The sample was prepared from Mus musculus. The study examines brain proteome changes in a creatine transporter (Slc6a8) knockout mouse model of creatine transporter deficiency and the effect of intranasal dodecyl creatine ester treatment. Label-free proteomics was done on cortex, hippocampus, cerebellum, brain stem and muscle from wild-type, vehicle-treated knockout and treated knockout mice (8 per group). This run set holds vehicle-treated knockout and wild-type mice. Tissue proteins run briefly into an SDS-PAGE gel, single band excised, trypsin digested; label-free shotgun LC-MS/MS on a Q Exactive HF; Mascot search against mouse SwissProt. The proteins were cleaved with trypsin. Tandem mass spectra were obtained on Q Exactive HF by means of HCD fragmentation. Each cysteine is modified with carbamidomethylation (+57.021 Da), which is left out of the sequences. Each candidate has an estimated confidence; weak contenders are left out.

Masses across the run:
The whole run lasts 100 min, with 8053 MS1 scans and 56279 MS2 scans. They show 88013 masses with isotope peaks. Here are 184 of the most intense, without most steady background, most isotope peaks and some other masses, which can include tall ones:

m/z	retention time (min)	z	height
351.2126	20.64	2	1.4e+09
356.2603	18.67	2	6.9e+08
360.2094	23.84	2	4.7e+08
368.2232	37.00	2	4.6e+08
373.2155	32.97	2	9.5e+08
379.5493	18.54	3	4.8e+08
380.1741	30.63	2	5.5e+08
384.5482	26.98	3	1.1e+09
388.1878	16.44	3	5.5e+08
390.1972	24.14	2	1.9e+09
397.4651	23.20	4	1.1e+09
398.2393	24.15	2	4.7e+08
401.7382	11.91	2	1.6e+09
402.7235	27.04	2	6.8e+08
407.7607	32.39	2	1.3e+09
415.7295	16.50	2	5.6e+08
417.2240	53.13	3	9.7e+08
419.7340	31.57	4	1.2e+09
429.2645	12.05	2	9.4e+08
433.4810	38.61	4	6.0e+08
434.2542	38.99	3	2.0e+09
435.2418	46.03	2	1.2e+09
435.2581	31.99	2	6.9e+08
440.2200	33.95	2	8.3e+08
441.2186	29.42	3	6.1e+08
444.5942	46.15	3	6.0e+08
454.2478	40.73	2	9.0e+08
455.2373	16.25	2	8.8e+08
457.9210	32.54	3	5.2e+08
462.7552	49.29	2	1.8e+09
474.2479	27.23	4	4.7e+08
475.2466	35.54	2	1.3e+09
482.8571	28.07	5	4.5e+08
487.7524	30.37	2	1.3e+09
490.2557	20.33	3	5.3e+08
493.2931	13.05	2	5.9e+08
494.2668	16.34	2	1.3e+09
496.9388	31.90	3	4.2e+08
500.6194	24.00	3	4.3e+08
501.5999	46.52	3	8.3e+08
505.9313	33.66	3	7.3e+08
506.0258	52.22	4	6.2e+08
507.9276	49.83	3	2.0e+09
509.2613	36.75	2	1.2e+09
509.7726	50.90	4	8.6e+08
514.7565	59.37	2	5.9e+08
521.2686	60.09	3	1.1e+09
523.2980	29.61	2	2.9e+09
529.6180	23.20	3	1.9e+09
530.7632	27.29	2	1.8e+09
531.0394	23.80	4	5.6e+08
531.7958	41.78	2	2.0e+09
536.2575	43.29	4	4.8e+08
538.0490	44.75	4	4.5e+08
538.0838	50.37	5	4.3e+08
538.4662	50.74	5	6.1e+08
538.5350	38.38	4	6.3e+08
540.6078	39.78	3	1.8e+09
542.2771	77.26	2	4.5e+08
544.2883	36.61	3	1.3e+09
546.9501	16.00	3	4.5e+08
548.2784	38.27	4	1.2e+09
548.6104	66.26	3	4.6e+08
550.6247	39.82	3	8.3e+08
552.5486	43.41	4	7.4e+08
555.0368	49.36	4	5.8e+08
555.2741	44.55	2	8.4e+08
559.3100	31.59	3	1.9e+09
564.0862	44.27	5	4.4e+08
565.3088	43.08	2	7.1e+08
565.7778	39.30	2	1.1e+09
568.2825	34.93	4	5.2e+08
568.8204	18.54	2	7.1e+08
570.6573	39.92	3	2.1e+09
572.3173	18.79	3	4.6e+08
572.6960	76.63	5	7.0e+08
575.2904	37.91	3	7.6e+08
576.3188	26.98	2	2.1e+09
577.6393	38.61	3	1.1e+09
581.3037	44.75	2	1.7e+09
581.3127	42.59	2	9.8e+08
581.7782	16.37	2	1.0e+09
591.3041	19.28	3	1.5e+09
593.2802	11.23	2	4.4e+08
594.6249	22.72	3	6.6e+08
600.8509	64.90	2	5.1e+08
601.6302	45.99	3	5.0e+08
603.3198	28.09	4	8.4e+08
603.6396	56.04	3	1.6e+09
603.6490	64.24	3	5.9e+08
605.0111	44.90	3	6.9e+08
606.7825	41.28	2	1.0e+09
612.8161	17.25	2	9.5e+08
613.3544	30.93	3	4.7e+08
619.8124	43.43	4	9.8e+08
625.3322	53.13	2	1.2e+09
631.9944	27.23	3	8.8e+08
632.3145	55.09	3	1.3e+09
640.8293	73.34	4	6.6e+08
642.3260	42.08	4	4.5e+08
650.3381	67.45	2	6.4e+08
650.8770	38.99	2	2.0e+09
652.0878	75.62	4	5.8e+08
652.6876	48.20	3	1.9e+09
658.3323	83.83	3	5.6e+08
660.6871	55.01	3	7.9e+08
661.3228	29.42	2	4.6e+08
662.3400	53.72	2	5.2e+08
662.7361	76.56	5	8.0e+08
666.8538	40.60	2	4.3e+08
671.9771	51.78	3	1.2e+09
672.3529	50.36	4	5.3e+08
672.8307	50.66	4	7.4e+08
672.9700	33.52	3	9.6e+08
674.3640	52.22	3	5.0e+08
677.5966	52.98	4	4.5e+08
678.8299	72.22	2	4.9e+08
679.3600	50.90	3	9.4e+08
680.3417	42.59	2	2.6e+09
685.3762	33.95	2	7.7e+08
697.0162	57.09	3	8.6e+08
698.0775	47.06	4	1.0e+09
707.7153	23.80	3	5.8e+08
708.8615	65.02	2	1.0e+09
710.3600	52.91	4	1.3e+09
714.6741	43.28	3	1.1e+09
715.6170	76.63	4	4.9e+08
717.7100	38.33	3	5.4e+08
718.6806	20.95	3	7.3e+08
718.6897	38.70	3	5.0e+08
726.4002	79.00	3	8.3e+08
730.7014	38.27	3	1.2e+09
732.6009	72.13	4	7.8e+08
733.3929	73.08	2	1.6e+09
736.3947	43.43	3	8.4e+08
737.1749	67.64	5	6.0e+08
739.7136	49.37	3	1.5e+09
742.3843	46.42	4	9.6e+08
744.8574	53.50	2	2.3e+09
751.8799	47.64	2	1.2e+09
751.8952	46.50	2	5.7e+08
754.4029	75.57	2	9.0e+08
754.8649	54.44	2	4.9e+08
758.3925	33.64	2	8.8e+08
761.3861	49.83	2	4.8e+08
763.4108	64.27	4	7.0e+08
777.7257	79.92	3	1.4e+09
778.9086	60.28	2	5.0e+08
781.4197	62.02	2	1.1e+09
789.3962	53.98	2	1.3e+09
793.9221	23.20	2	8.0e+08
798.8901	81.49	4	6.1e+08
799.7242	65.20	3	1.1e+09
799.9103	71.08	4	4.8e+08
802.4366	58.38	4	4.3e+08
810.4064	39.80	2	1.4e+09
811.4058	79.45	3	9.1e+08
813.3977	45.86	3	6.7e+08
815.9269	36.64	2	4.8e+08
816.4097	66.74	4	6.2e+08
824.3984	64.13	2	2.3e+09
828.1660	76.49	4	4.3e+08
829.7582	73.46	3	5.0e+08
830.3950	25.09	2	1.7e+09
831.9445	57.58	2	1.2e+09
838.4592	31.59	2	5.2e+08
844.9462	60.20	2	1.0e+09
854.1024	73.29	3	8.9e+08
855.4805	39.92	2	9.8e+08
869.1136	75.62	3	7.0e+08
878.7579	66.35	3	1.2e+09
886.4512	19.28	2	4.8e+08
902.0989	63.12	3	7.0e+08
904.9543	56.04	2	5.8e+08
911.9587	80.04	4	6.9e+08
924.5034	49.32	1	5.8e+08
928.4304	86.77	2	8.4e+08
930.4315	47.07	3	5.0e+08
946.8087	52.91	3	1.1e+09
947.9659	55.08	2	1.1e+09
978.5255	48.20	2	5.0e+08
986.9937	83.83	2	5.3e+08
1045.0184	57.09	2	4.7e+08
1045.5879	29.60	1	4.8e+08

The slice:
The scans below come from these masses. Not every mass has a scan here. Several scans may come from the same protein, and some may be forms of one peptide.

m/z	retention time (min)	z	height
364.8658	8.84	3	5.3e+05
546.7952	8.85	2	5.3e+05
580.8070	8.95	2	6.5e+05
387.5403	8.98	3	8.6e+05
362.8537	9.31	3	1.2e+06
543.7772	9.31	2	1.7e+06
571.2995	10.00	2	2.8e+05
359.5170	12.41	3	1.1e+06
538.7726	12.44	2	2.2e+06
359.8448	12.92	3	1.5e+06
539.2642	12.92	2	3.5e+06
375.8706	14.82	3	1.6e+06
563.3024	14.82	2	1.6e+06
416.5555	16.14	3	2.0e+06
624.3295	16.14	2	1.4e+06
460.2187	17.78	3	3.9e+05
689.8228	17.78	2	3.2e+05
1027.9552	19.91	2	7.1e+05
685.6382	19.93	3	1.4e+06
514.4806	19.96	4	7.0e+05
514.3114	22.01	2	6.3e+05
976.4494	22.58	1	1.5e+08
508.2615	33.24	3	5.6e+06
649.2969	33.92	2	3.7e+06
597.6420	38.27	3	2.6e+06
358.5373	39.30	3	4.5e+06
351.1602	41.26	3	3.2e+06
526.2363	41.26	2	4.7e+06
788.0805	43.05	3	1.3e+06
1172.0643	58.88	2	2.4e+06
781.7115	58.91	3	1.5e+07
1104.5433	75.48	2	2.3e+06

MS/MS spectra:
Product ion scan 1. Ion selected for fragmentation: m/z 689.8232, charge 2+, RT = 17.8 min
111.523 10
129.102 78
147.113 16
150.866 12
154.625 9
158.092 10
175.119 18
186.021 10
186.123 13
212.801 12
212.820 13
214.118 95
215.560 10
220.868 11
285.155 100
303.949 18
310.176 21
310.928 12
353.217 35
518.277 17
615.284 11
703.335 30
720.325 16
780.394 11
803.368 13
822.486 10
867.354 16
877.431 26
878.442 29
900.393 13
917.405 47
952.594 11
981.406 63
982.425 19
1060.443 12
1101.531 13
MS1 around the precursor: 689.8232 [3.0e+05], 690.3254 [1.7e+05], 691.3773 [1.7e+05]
Proposed peptide: VNAINM[+15.9949]SDAHYK (99%)
From: Nebulin (Neb, A0A571BF58)
Peaks accounted for:
ion	m/z
y1	147.11
y2	310.18
y4	518.28
y6	720.33
y7	867.35
y8	981.41
b2	214.12
b3	285.16
y1-H2O	129.10
y5-H2O	615.28
y7-CH4SO	803.37
y8-CH4SO	917.41
y10-CH4SO	1101.53
a2	186.12

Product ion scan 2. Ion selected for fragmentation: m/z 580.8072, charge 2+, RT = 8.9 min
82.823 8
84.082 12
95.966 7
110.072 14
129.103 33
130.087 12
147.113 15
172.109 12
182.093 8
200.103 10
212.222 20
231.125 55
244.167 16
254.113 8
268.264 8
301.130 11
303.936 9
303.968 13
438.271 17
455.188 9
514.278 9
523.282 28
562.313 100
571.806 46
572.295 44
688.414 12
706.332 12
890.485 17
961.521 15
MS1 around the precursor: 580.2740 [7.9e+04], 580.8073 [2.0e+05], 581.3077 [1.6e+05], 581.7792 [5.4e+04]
Proposed peptide: QAASDIHYKK (99%)
From: Nebulin (Neb, A0A571BF58)
Peaks accounted for:
ion	m/z
y1	147.11
y3	438.27
y5	688.41
y7	890.49
y8	961.52
b2	200.10
y1-H2O	129.10
y1-NH3	130.09
b2-H2O	182.09
b3-NH3	254.11
b5-H2O	455.19
a2	172.11
prec-H2O++	571.81
prec-NH3++	572.30
HY internal	301.13
imm. K-NH3	84.08
imm. H	110.07

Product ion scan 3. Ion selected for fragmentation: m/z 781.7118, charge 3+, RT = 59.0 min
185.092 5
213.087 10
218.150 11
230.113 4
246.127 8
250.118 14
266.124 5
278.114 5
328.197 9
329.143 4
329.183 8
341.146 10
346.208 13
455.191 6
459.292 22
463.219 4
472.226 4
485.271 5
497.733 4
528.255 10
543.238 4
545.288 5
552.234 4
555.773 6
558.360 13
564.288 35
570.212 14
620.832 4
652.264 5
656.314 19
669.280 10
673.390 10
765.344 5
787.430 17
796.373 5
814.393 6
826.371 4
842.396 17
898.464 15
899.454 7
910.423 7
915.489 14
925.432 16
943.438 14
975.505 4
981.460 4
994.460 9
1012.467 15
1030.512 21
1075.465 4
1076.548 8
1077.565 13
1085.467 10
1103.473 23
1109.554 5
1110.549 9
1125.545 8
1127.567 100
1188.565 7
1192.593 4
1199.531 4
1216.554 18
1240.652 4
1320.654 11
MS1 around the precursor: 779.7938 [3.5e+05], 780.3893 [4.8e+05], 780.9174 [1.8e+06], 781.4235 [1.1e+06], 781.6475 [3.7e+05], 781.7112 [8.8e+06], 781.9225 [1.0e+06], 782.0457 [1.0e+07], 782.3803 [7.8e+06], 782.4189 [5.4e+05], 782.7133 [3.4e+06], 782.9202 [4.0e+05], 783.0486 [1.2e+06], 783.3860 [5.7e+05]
Proposed peptide: NYLHQWTCLPDQNDVIQAK (99%)
From: Nebulin (Neb, A0A571BF58)
Peaks accounted for:
ion	m/z
y2	218.15
y3	346.21
y4	459.29
y5	558.36
y6	673.39
y7	787.43
y8	915.49
y9	1030.51
y10	1127.57
y10++	564.29
y11	1240.65
y11++	620.83
b2	278.11
b4	528.26
b5	656.31
b6	842.40
b7	943.44
b7++	472.23
b8	1103.47
b8++	552.23
b9	1216.55
y3-H2O	328.20
y3-NH3	329.18
y8-NH3	898.46
y10-H2O	1109.55
y10-NH3	1110.55
y10-NH3++	555.77
b7-H2O	925.43
b7-H2O++	463.22
b8-H2O	1085.47
b8-H2O++	543.24
b9-NH3	1199.53
a2	250.12
a6	814.39
a9	1188.57
PD-CO internal	185.09
PD internal	213.09
HQ internal	266.12
NDV internal	329.14
PDQ internal	341.15
PDQN internal	455.19
PDQND internal	570.21
PDQNDV internal	669.28

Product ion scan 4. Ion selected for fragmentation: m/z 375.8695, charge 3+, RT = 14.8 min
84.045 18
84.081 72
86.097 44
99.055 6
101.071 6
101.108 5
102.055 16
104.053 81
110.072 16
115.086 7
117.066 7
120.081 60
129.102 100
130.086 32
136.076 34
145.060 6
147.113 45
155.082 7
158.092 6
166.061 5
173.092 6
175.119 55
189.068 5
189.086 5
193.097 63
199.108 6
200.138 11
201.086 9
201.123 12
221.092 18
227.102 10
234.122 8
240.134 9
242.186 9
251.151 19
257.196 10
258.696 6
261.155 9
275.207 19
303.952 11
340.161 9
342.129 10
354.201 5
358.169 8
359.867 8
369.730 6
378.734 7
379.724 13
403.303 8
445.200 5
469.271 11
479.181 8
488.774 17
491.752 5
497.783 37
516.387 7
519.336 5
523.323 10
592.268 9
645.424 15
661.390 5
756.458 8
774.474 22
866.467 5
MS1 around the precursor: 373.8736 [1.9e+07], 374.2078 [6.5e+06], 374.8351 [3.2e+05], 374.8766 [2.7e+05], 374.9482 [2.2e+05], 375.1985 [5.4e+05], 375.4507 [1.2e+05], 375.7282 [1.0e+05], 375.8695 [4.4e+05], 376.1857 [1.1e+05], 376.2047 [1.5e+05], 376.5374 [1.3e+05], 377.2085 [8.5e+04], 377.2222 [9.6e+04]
Proposed peptide: MGYEELKKK (99%)
From: Nebulin (Neb, A0A571BF58)
Peaks accounted for:
ion	m/z
y1	147.11
y2	275.21
y3	403.30
y4	516.39
y4++	258.70
y5	645.42
y6	774.47
y7++	469.27
y8++	497.78
b2	189.07
y1-H2O	129.10
y1-NH3	130.09
y2-H2O	257.20
y6-H2O	756.46
y6-H2O++	378.73
y8-H2O++	488.77
imm. E-H2O	84.05
imm. K-NH3	84.08
imm. L/I	86.10
imm. K	101.11
imm. E	102.06
imm. M	104.05
imm. Y	136.08

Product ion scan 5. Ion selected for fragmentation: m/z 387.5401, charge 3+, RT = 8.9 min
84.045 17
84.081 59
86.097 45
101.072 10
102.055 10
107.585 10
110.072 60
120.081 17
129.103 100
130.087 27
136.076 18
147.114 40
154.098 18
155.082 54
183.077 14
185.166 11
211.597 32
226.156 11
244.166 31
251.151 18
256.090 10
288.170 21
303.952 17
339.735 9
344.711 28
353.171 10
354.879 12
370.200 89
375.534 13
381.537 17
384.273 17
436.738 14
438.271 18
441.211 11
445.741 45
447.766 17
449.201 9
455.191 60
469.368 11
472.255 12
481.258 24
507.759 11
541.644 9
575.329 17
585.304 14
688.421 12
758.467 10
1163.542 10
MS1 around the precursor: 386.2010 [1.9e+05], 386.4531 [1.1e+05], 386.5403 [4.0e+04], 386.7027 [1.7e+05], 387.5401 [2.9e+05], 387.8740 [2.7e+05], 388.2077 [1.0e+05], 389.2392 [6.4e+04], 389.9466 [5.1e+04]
The same neutral mass as scan 2, in a different charge state and at about the same time. Recurring here: that scan's y1, y3 and y5.
Proposed peptide: QAASDIHYKK (99%)
From: Nebulin (Neb, A0A571BF58)
Peaks accounted for:
ion	m/z
y1	147.11
y3	438.27
y4	575.33
y4++	288.17
y5	688.42
y5++	344.71
y7++	445.74
y8++	481.26
b9++	507.76
y1-H2O	129.10
y1-NH3	130.09
y7-H2O++	436.74
y8-H2O++	472.26
b2-NH3	183.08
b5-H2O	455.19
b7-H2O++	353.17
a1	101.07
prec-H2O+++	381.54
IH internal	251.15
imm. Q-NH3	84.05
imm. K-NH3	84.08
imm. L/I	86.10
imm. H	110.07
imm. Y	136.08

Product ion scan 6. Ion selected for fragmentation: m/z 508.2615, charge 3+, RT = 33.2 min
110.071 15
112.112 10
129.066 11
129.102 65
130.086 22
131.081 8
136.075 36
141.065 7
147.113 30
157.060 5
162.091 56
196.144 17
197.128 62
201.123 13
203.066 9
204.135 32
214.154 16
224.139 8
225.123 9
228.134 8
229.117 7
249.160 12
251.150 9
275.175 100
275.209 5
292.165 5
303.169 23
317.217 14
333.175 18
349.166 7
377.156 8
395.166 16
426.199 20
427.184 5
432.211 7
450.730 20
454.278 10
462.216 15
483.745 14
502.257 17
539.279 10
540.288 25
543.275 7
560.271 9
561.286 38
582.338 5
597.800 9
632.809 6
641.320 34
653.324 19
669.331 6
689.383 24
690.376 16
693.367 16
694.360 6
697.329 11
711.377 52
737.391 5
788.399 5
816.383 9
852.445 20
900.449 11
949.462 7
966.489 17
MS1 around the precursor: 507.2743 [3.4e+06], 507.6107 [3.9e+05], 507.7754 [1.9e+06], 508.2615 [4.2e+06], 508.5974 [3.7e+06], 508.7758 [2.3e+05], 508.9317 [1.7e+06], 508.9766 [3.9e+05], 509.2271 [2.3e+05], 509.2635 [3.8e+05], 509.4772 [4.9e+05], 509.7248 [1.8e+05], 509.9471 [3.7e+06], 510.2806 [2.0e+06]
Proposed peptide: QLSDLNYKVEGEK (99%)
From: Nebulin (Neb, A0A571BF58)
Peaks accounted for:
ion	m/z
y1	147.11
y3	333.18
y4	462.22
y5	561.29
y6	689.38
y7	852.45
y8	966.49
y8++	483.75
y9++	540.29
y10++	597.80
y11++	641.32
y1-H2O	129.10
y1-NH3	130.09
y5-H2O	543.28
y8-NH3	949.46
y11-NH3++	632.81
b2-H2O	224.14
b2-NH3	225.12
b4-H2O	426.20
b4-NH3	427.18
b5-H2O	539.28
b6-H2O	653.32
b7-H2O	816.38
a2	214.15
prec-H2O+++	502.26
imm. Y	136.08

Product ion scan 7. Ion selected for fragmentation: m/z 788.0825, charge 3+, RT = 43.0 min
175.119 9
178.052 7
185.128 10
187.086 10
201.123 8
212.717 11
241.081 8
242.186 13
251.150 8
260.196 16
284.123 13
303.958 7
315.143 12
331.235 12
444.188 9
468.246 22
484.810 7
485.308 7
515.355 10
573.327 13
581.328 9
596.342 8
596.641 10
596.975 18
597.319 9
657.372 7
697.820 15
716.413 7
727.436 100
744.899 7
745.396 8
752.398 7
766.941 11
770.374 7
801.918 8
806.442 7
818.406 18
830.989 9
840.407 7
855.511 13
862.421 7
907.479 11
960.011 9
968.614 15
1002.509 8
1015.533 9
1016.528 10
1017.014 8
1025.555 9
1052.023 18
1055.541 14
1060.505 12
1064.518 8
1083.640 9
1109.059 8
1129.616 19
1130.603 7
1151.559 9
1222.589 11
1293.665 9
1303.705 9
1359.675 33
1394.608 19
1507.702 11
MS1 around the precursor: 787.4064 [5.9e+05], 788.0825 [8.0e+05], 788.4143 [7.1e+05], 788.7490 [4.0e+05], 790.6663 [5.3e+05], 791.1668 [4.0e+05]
Proposed peptide: AGWEEEKTKGYDLKPDAIAIK (99%)
From: Nebulin (Neb, A0A571BF58)
Peaks accounted for:
ion	m/z
y2	260.20
y3	331.24
y5	515.36
y7	727.44
y9	968.61
y9++	484.81
y10	1083.64
y12	1303.71
y13++	716.41
y14++	766.94
y15++	830.99
y19+++	745.40
b3	315.14
b4	444.19
b12	1394.61
b12++	697.82
b13	1507.70
b14++	818.41
b19++	1052.02
y2-H2O	242.19
y18-H2O++	1015.53
y19-NH3++	1109.06
AI internal	185.13
PDA internal	284.12
PDAIA internal	468.25
PDAIAI internal	581.33
y9++ M+1	485.31

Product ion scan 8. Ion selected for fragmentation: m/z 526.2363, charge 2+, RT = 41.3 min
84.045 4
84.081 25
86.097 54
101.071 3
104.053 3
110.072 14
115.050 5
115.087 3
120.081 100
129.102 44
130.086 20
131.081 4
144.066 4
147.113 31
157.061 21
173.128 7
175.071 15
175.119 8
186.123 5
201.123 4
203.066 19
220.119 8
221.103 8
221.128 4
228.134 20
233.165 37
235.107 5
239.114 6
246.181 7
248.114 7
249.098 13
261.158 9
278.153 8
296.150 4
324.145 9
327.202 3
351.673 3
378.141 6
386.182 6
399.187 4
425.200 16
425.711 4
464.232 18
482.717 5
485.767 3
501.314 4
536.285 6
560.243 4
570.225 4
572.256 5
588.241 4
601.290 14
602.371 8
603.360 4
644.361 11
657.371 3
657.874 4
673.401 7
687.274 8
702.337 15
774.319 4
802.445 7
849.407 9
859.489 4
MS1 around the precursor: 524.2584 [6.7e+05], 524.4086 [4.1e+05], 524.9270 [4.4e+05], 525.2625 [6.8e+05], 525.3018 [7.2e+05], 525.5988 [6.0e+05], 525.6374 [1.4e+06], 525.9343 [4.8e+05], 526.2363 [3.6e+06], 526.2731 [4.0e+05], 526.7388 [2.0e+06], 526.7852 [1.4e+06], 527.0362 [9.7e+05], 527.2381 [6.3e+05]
Proposed peptide: SDFTHWMK (99%)
From: Nebulin (Neb, A0A571BF58)
Peaks accounted for:
ion	m/z
y1	147.11
y2	278.15
y3	464.23
y4	601.29
y5	702.34
y5++	351.67
y6	849.41
y7++	482.72
b2	203.07
b5	588.24
b6	774.32
y1-H2O	129.10
y1-NH3	130.09
b5-H2O	570.23
a2	175.07
a5	560.24
TH-H2O internal	221.10
TH internal	239.11
HW-CO internal	296.15
HW internal	324.15
FTH internal	386.18
imm. K-NH3	84.08
imm. M	104.05
imm. H	110.07
imm. F	120.08

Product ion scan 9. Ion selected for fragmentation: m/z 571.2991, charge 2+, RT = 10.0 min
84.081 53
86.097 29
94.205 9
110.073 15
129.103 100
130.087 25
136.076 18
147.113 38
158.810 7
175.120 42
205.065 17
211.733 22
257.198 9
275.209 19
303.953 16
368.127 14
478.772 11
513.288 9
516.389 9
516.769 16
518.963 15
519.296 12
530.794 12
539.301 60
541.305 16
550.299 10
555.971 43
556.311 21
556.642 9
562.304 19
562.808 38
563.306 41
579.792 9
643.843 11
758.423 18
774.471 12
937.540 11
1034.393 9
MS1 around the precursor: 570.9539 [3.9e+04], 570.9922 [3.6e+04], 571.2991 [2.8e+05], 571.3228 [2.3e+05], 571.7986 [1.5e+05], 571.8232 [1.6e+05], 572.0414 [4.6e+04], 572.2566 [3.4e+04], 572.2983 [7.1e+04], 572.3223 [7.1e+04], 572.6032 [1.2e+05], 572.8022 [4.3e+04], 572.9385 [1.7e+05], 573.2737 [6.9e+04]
Compared with scan 4, the neutral mass is about 16.00 Da heavier. The peaks in common include that scan's y1, y2, y4 and y6. Moved by the same mass: scan 4's b2 to 205.07.
Proposed peptide: M[+15.9949]GYEELKKK (99%)
From: Nebulin (Neb, A0A571BF58)
Peaks accounted for:
ion	m/z
y1	147.11
y2	275.21
y4	516.39
y6	774.47
y7	937.54
b2	205.07
b3	368.13
y1-H2O	129.10
y1-NH3	130.09
y2-H2O	257.20
prec-CH4SO++	539.30
imm. K-NH3	84.08
imm. L/I	86.10
imm. Y	136.08

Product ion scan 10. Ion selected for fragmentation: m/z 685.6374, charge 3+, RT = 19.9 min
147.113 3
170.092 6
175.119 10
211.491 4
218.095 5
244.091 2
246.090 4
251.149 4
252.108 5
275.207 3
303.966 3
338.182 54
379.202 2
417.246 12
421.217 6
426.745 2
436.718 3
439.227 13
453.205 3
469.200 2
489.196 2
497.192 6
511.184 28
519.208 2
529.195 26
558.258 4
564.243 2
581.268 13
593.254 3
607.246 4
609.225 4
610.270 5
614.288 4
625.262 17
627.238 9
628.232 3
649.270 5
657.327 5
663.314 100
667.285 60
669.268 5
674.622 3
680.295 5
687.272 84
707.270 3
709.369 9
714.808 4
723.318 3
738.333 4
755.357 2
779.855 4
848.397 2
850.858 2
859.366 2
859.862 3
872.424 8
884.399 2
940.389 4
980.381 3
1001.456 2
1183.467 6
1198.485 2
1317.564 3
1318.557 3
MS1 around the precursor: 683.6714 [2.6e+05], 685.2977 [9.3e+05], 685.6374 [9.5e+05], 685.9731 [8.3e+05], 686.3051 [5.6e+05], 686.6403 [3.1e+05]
Proposed peptide: NMNHIQSDNEYKQDYR (99%)
From: Nebulin (Neb, A0A571BF58)
Peaks accounted for:
ion	m/z
y1	175.12
y2	338.18
y3	453.21
y4	581.27
y5	709.37
y6	872.42
y6++	436.72
y7	1001.46
y8++	558.26
y10	1317.56
y11++	723.32
y12++	779.86
y13++	848.40
b2	246.09
b4	497.19
b5	610.27
b6	738.33
b8	940.39
b10	1183.47
b14++	859.37
y4-NH3	564.24
y11-NH3++	714.81
b5-NH3	593.25
b9-NH3++	519.21
b14-NH3++	850.86
a2	218.10
a4	469.20
b14++ M+1	859.86
y10 M+1	1318.56

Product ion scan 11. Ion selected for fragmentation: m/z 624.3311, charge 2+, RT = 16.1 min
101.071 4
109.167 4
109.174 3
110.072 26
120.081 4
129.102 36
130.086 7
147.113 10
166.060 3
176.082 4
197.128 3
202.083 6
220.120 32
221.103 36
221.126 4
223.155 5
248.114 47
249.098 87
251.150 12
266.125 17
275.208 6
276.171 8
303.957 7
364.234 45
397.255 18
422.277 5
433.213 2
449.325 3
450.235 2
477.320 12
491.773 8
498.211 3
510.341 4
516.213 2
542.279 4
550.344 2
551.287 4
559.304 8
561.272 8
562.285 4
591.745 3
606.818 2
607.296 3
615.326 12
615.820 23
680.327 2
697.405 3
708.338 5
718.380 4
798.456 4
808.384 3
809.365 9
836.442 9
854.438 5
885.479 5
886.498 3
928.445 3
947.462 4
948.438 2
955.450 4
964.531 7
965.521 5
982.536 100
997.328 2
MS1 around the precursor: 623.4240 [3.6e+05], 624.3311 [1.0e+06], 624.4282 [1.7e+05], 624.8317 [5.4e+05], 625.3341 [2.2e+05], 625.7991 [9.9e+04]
Proposed peptide: QHPSTFQFKK (99%)
From: Nebulin (Neb, A0A571BF58)
Peaks accounted for:
ion	m/z
y1	147.11
y2	275.21
y3	422.28
y5	697.41
y6	798.46
y7	885.48
y8	982.54
y8++	491.77
b2	266.13
y1-H2O	129.10
y1-NH3	130.09
y8-H2O	964.53
y8-NH3	965.52
b2-H2O	248.11
b2-NH3	249.10
b7-H2O	808.38
b7-NH3	809.37
b8-H2O	955.45
b9-H2O++	542.28
a1	101.07
prec-H2O++	615.33
prec-NH3++	615.82
FK internal	276.17
PSTFQF internal	708.34
imm. H	110.07
imm. F	120.08

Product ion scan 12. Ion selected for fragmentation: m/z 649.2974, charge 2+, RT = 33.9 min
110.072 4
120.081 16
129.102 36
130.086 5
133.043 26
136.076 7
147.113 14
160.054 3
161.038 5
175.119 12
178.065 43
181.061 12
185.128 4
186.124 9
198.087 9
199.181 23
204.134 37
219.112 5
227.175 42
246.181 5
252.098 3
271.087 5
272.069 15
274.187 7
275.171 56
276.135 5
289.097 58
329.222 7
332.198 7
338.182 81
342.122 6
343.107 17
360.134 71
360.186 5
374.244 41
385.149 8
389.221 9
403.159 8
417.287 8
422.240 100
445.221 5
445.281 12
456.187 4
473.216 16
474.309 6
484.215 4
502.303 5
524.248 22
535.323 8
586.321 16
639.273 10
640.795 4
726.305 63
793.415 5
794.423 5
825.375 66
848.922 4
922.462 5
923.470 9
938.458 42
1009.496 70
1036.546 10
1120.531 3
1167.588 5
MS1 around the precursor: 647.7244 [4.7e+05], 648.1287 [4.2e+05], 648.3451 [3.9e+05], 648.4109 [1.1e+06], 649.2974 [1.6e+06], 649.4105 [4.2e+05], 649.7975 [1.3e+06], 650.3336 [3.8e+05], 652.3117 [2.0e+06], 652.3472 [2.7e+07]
Proposed peptide: CQALVSDADYR (99%)
From: Nebulin (Neb, A0A571BF58)
Peaks accounted for:
ion	m/z
y1	175.12
y2	338.18
y4	524.25
y5	639.27
y6	726.31
y7	825.38
y8	938.46
y9	1009.50
b2	289.10
b3	360.13
b4	473.22
y10-NH3	1120.53
b2-H2O	271.09
b2-NH3	272.07
b3-H2O	342.12
b3-NH3	343.11
b4-NH3	456.19
a1	133.04
a4	445.22
AL internal	185.13
imm. Y	136.08

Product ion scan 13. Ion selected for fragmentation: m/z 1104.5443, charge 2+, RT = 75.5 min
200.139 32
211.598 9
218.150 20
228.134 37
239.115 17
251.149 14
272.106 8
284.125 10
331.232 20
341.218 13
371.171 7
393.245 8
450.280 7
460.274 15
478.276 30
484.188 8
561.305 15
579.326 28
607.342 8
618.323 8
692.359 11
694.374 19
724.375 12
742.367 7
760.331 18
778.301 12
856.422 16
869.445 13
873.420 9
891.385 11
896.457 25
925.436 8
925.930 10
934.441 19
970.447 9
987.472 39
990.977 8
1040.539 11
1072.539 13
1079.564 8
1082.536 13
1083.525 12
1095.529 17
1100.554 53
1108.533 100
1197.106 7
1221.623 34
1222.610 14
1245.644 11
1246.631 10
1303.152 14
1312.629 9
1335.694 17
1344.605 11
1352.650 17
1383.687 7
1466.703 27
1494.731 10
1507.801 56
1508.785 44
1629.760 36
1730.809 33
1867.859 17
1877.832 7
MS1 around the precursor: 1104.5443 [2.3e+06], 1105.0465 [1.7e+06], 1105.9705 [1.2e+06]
Proposed peptide: NIIHTYNMLPDAMSFELAK (99%)
From: Nebulin (Neb, A0A571BF58)
Peaks accounted for:
ion	m/z
y2	218.15
y3	331.23
y4	460.27
y5	607.34
y6	694.37
y8	896.46
y10	1108.53
y11	1221.62
y12	1352.65
y13	1466.70
y14	1629.76
y15	1730.81
y16	1867.86
y16++	934.44
y17++	990.98
b2	228.13
b3	341.22
b4	478.28
b5	579.33
b7	856.42
b8	987.47
b9	1100.55
b11	1312.63
b12	1383.69
b16	1877.83
y16-H2O++	925.44
y16-NH3++	925.93
b5-H2O	561.31
b6-H2O	724.38
b8-NH3	970.45
b9-H2O	1082.54
b9-NH3	1083.53
a2	200.14
a4	450.28
prec-H2O++	1095.53
HT internal	239.12
IH internal	251.15
PDA internal	284.13

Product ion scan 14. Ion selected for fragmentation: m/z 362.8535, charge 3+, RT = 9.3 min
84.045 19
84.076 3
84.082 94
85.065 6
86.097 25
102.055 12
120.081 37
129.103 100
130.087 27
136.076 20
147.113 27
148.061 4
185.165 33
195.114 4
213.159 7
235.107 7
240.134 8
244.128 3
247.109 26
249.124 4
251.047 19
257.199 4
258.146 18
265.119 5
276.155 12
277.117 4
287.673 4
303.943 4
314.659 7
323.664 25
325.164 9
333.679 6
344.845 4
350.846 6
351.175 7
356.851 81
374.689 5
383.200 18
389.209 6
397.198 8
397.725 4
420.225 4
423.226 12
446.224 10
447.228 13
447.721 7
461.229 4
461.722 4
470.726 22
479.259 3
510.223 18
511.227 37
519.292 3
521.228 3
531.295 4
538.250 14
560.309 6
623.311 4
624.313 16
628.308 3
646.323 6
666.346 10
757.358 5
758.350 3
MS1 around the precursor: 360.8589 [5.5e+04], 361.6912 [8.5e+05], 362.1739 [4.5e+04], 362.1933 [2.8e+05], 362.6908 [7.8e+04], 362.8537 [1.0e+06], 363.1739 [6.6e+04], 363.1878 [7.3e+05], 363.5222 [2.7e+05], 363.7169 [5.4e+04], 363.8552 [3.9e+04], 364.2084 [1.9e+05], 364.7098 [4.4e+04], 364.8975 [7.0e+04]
Proposed peptide: EYKKDFEK (99%)
From: Nebulin (Neb, A0A571BF58)
Peaks accounted for:
ion	m/z
y1	147.11
y2	276.16
y3	423.23
y4	538.25
y5	666.35
y5++	333.68
y6++	397.73
y7++	479.26
b7++	470.73
y1-H2O	129.10
y1-NH3	130.09
y2-H2O	258.15
y4-NH3	521.23
y5-NH3++	325.16
y6-NH3++	389.21
b4-H2O	531.30
b5-H2O	646.32
b5-H2O++	323.66
b6-H2O++	397.20
b7-H2O++	461.72
a1	102.06
a2	265.12
prec-H2O+++	356.85
KD internal	244.13
FE-CO internal	249.12
KK internal	257.20
FE internal	277.12
KKDF internal	519.29
imm. E-H2O	84.05
imm. K-NH3	84.08
imm. F	120.08
imm. Y	136.08

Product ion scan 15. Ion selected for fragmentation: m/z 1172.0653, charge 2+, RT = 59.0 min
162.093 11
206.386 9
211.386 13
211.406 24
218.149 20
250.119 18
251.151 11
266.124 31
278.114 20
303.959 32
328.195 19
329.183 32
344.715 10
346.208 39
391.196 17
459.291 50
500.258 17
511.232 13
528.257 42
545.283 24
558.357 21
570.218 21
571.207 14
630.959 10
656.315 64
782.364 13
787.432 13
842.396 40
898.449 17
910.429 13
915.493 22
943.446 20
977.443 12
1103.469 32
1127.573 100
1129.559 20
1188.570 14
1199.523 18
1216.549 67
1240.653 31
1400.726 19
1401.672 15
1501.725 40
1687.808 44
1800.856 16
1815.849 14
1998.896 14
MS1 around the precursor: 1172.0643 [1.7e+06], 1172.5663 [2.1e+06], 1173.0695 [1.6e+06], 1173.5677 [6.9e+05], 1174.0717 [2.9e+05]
Same neutral mass as scan 3, at another charge and at about the same time. Recurring here: scan 3's y2, y3, y4, y5, y7, y8, y10 and y11.
Proposed peptide: NYLHQWTCLPDQNDVIQAK (99%)
From: Nebulin (Neb, A0A571BF58)
Peaks accounted for:
ion	m/z
y2	218.15
y3	346.21
y4	459.29
y5	558.36
y7	787.43
y8	915.49
y10	1127.57
y11	1240.65
y13	1501.73
y14	1687.81
y15	1815.85
b2	278.11
b3	391.20
b4	528.26
b5	656.32
b6	842.40
b7	943.45
b8	1103.47
b9	1216.55
y3-H2O	328.20
y3-NH3	329.18
y8-NH3	898.45
b4-NH3	511.23
b9-NH3	1199.52
a2	250.12
a4	500.26
LH internal	251.15
HQ internal	266.12
PDQND internal	570.22

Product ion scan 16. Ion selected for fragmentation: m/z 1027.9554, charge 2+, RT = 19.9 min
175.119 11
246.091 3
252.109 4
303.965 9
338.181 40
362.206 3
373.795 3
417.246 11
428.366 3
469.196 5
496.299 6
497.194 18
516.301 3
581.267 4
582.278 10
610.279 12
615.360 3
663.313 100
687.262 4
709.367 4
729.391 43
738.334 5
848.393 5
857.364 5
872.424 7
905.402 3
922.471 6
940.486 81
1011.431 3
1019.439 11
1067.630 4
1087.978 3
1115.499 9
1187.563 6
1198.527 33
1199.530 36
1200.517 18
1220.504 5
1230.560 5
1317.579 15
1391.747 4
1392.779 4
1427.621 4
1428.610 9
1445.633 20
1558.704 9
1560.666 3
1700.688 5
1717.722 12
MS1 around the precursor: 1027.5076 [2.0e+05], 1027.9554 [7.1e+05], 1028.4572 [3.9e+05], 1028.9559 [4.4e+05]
The same neutral mass as scan 10, at another charge and at about the same time. The peaks in common include that scan's b6, y1, y2, y4, y5, y6, y10 and y13++.
Proposed peptide: NMNHIQSDNEYKQDYR (99%)
From: Nebulin (Neb, A0A571BF58)
Peaks accounted for:
ion	m/z
y1	175.12
y2	338.18
y4	581.27
y5	709.37
y6	872.42
y8	1115.50
y9	1230.56
y10	1317.58
y11	1445.63
y12	1558.70
y13++	848.39
y14++	905.40
b2	246.09
b4	497.19
b5	610.28
b6	738.33
b14	1717.72
y11-H2O	1427.62
y11-NH3	1428.61
b14-NH3	1700.69
a4	469.20
a5	582.28
prec-NH3++	1019.44

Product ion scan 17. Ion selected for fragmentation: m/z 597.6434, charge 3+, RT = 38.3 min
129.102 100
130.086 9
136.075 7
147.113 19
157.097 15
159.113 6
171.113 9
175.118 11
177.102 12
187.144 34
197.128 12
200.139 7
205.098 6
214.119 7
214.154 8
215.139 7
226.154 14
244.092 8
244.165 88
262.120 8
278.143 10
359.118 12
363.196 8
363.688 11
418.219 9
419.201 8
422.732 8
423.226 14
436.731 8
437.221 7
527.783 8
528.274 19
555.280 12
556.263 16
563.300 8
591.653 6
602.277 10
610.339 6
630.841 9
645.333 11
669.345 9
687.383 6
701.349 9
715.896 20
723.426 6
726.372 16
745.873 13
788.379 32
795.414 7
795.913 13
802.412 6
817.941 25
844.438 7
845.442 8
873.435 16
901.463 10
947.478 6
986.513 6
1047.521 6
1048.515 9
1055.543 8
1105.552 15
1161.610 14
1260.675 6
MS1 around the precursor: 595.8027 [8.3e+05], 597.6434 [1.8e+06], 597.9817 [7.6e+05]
Proposed peptide: QLGHHIGFLSVQDDPK (99%)
From: Nebulin (Neb, A0A571BF58)
Peaks accounted for:
ion	m/z
y1	147.11
y2	244.17
y5	602.28
y6	701.35
y7	788.38
y8	901.46
y10	1105.55
y1-H2O	129.10
y1-NH3	130.09
y2-H2O	226.15
b4-H2O	418.22
b4-NH3	419.20
b5-H2O	555.28
b5-NH3	556.26
b5-H2O++	278.14
b6-NH3	669.35
b7-NH3	726.37
b7-H2O++	363.20
b7-NH3++	363.69
b8-NH3	873.44
b8-H2O++	436.73
b8-NH3++	437.22
b9-NH3	986.51
a2	214.15
LG internal	171.11
GF-CO internal	177.10
GF internal	205.10
QD internal	244.09
QDD internal	359.12

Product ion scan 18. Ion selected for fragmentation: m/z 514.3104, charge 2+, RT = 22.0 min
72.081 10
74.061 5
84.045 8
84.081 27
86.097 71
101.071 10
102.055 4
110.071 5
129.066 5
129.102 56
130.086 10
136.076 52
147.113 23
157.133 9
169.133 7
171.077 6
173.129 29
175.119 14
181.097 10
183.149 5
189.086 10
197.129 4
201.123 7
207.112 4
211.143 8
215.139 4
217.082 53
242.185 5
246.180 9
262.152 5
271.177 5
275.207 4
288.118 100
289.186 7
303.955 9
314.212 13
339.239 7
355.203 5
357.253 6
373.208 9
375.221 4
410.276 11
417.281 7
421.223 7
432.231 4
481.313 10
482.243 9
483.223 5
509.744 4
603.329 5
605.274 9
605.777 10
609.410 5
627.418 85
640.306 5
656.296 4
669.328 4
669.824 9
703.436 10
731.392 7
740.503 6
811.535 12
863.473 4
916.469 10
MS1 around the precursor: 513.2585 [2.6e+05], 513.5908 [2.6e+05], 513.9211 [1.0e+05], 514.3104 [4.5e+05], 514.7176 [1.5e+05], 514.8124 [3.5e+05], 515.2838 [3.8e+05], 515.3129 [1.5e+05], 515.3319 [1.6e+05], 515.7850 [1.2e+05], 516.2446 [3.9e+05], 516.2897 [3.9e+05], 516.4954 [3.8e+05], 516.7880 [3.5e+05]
Proposed peptide: TDAIPIKAAK (99%)
From: Nebulin (Neb, A0A571BF58)
Peaks accounted for:
ion	m/z
y1	147.11
y3	289.19
y4	417.28
y6	627.42
y6++	314.21
y7	740.50
y8	811.54
b2	217.08
b3	288.12
y1-H2O	129.10
y1-NH3	130.09
y2-NH3	201.12
y3-H2O	271.18
a1	74.06
a2	189.09
IP-CO internal	183.15
IP internal	211.14
IK internal	242.19
PIK internal	339.24
PIKA internal	410.28
PIKAA internal	481.31
imm. K-NH3	84.08
imm. L/I	86.10
Probable second peptide in the scan: IGQQEVEVK/2 at m/z 515.28, with y2 246.18, y3 375.22, y5 603.33, y6 731.39, y8 916.47

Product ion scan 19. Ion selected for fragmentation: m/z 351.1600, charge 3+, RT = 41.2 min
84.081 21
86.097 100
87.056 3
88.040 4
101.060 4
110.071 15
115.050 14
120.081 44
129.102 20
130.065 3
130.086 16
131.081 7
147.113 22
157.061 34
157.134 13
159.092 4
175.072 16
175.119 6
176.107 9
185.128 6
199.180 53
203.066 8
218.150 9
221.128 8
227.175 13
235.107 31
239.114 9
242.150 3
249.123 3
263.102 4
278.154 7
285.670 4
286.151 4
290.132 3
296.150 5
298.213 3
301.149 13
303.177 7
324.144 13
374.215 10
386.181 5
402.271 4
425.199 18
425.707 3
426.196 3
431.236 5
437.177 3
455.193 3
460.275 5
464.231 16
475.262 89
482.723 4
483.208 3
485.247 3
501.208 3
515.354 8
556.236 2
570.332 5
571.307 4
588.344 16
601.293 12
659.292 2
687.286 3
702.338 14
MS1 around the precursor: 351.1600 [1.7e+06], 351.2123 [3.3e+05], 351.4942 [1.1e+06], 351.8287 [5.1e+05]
Same neutral mass as scan 8, in a different charge state and at about the same time. Shared peaks include that scan's b2, y1, y2, y3, y4, y5 and y7++.
Proposed peptide: SDFTHWMK (99%)
From: Nebulin (Neb, A0A571BF58)
Peaks accounted for:
ion	m/z
y1	147.11
y2	278.15
y3	464.23
y4	601.29
y4++	301.15
y5	702.34
y7++	482.72
b2	203.07
y1-H2O	129.10
y1-NH3	130.09
a2	175.07
FTH internal	386.18
DFTH internal	501.21
THWM internal	556.24
imm. K-NH3	84.08
imm. D	88.04
imm. H	110.07
imm. F	120.08
imm. W	159.09

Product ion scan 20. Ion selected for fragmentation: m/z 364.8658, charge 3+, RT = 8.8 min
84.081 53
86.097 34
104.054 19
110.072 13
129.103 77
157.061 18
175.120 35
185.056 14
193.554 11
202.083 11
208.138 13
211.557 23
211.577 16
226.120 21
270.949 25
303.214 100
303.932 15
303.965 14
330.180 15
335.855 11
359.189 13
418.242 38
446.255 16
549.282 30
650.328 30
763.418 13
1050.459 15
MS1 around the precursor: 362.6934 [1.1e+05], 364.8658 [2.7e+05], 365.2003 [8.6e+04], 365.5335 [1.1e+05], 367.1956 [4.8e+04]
Proposed peptide: SNKLTMDKR (99%)
From: Nebulin (Neb, A0A571BF58)
Peaks accounted for:
ion	m/z
y1	175.12
y2	303.21
y3	418.24
y4	549.28
y5	650.33
y6	763.42
y7++	446.26
y8+++	335.86
b2	202.08
b3	330.18
b2-NH3	185.06
prec-NH3+++	359.19
imm. K-NH3	84.08
imm. L/I	86.10
imm. M	104.05

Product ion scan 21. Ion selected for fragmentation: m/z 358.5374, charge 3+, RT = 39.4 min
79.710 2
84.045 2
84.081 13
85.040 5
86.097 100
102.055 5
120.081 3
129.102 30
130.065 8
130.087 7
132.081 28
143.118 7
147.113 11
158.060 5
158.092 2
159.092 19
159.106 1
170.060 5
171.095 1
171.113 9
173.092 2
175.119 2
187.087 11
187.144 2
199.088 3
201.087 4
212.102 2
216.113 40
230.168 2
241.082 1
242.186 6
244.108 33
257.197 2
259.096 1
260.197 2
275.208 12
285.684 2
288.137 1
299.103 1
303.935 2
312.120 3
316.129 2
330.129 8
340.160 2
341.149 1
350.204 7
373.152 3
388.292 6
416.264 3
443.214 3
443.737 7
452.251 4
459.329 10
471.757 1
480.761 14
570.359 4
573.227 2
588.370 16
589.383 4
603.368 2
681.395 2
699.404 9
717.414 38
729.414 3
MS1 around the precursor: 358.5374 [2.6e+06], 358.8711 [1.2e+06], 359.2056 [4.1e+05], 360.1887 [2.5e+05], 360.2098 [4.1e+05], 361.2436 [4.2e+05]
Proposed peptide: LGWEEALKK (99%)
From: Nebulin (Neb, A0A571BF58)
Peaks accounted for:
ion	m/z
y1	147.11
y2	275.21
y3	388.29
y4	459.33
y4++	230.17
y5	588.37
y6	717.41
y7++	452.25
y8++	480.76
b2	171.11
y1-H2O	129.10
y1-NH3	130.09
y2-H2O	257.20
y5-H2O	570.36
y5-H2O++	285.68
y6-H2O	699.40
y6-H2O++	350.20
y7-NH3++	443.74
y8-H2O++	471.76
a2	143.12
EA-CO internal	173.09
EA internal	201.09
GW-CO internal	216.11
LK internal	242.19
GW internal	244.11
WE-CO internal	288.14
EEA-H2O internal	312.12
WE internal	316.13
EEA internal	330.13
GWE internal	373.15
EEAL internal	443.21
imm. E-H2O	84.05
imm. K-NH3	84.08
imm. L/I	86.10
imm. E	102.06
imm. W	159.09

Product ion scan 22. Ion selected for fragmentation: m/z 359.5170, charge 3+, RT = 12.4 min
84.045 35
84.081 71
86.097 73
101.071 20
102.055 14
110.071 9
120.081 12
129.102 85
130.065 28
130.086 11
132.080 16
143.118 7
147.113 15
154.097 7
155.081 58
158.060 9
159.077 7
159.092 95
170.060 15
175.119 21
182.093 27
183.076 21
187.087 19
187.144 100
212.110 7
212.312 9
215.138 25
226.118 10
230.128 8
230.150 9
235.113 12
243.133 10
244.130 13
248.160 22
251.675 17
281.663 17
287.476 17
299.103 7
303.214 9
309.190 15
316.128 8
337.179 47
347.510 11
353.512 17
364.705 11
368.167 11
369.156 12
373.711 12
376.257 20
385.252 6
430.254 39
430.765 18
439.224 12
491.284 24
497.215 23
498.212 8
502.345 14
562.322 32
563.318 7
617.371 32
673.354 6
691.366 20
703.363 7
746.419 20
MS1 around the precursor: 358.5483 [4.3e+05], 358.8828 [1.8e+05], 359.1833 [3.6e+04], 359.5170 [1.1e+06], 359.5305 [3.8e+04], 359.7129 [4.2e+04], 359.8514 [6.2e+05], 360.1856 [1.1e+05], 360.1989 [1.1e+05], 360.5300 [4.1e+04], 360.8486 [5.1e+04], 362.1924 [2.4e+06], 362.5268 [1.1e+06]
Proposed peptide: QAWEADKTK (99%)
From: Nebulin (Neb, A0A571BF58)
Peaks accounted for:
ion	m/z
y1	147.11
y2	248.16
y3	376.26
y4	491.28
y5	562.32
y5++	281.66
y6	691.37
y7++	439.22
y1-H2O	129.10
y1-NH3	130.09
y2-H2O	230.15
y6-H2O	673.35
y6-H2O++	337.18
b2-H2O	182.09
b2-NH3	183.08
b3-H2O	368.17
b3-NH3	369.16
b4-H2O	497.22
a1	101.07
prec-H2O+++	353.51
imm. E-H2O	84.05
imm. K-NH3	84.08
imm. E	102.06
imm. W	159.09

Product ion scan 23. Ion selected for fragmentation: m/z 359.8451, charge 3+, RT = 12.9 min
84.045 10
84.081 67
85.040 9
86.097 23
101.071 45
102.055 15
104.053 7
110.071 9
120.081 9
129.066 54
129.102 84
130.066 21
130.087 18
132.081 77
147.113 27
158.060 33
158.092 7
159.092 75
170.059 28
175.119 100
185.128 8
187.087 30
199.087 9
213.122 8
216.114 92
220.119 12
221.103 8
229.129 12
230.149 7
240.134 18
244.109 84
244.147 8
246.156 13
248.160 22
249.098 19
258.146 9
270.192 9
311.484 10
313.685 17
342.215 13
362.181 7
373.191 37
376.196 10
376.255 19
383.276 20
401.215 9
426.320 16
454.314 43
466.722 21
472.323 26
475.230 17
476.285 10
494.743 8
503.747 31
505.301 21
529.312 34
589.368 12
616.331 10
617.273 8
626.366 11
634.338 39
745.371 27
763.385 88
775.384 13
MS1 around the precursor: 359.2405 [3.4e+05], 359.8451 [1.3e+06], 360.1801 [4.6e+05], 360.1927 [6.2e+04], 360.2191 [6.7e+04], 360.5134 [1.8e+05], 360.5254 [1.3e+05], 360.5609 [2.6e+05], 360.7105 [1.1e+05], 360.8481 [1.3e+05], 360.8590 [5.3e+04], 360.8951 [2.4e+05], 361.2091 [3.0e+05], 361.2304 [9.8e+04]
Proposed peptide: AGWEEEKTK (99%)
From: Nebulin (Neb, A0A571BF58)
Peaks accounted for:
ion	m/z
y1	147.11
y2	248.16
y3	376.26
y4	505.30
y5	634.34
y6	763.39
y7++	475.23
y8++	503.75
b2	129.07
y1-H2O	129.10
y1-NH3	130.09
y2-H2O	230.15
y4-H2O++	244.15
y5-H2O	616.33
y6-H2O	745.37
y6-H2O++	373.19
y7-NH3++	466.72
y8-H2O++	494.74
a2	101.07
imm. E-H2O	84.05
imm. K-NH3	84.08
imm. E	102.06
imm. W	159.09

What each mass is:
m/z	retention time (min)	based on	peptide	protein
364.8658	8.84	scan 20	SNKLTMDKR	Neb
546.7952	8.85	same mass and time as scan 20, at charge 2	SNKLTMDKR	Neb
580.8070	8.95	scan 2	QAASDIHYKK	Neb
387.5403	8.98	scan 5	QAASDIHYKK	Neb
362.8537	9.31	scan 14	EYKKDFEK	Neb
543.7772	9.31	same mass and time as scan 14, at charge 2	EYKKDFEK	Neb
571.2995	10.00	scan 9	M[+15.9949]GYEELKKK	Neb
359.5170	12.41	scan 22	QAWEADKTK	Neb
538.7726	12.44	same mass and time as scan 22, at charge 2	QAWEADKTK	Neb
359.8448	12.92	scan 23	AGWEEEKTK	Neb
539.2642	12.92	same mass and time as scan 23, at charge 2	AGWEEEKTK	Neb
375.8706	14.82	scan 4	MGYEELKKK	Neb
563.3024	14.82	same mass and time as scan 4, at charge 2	MGYEELKKK	Neb
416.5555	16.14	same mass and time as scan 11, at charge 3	QHPSTFQFKK	Neb
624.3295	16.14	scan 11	QHPSTFQFKK	Neb
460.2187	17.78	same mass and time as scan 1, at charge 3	VNAINM[+15.9949]SDAHYK	Neb
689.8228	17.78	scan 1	VNAINM[+15.9949]SDAHYK	Neb
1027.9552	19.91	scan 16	NMNHIQSDNEYKQDYR	Neb
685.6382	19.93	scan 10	NMNHIQSDNEYKQDYR	Neb
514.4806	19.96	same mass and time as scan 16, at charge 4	NMNHIQSDNEYKQDYR	Neb
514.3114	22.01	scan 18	TDAIPIKAAK	Neb
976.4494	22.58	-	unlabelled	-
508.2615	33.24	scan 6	QLSDLNYKVEGEK	Neb
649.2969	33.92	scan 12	CQALVSDADYR	Neb
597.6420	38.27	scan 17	QLGHHIGFLSVQDDPK	Neb
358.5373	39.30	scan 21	LGWEEALKK	Neb
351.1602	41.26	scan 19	SDFTHWMK	Neb
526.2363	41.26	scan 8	SDFTHWMK	Neb
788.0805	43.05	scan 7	AGWEEEKTKGYDLKPDAIAIK	Neb
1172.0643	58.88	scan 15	NYLHQWTCLPDQNDVIQAK	Neb
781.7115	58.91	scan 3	NYLHQWTCLPDQNDVIQAK	Neb
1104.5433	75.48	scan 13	NIIHTYNMLPDAMSFELAK	Neb

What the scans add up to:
- Scans 1, 2, 3, 4, 5, 6, 7, 8, 9, 10, 11, 12, 13, 14, 15, 16, 17, 18, 19, 20, 21, 22 and 23: 18 peptides of Nebulin (Neb, A0A571BF58). These scans cover residues 1076-1085, 1494-1506, 1525-1536, 1677-1684, 1734-1742, 1781-1801, 1890-1908, 1990-1998, 2039-2048, 2153-2168, 2201-2210, 2269-2277, 2310-2325, 2340-2347, 2367-2396 and 2512-2520 of its 7523 residues.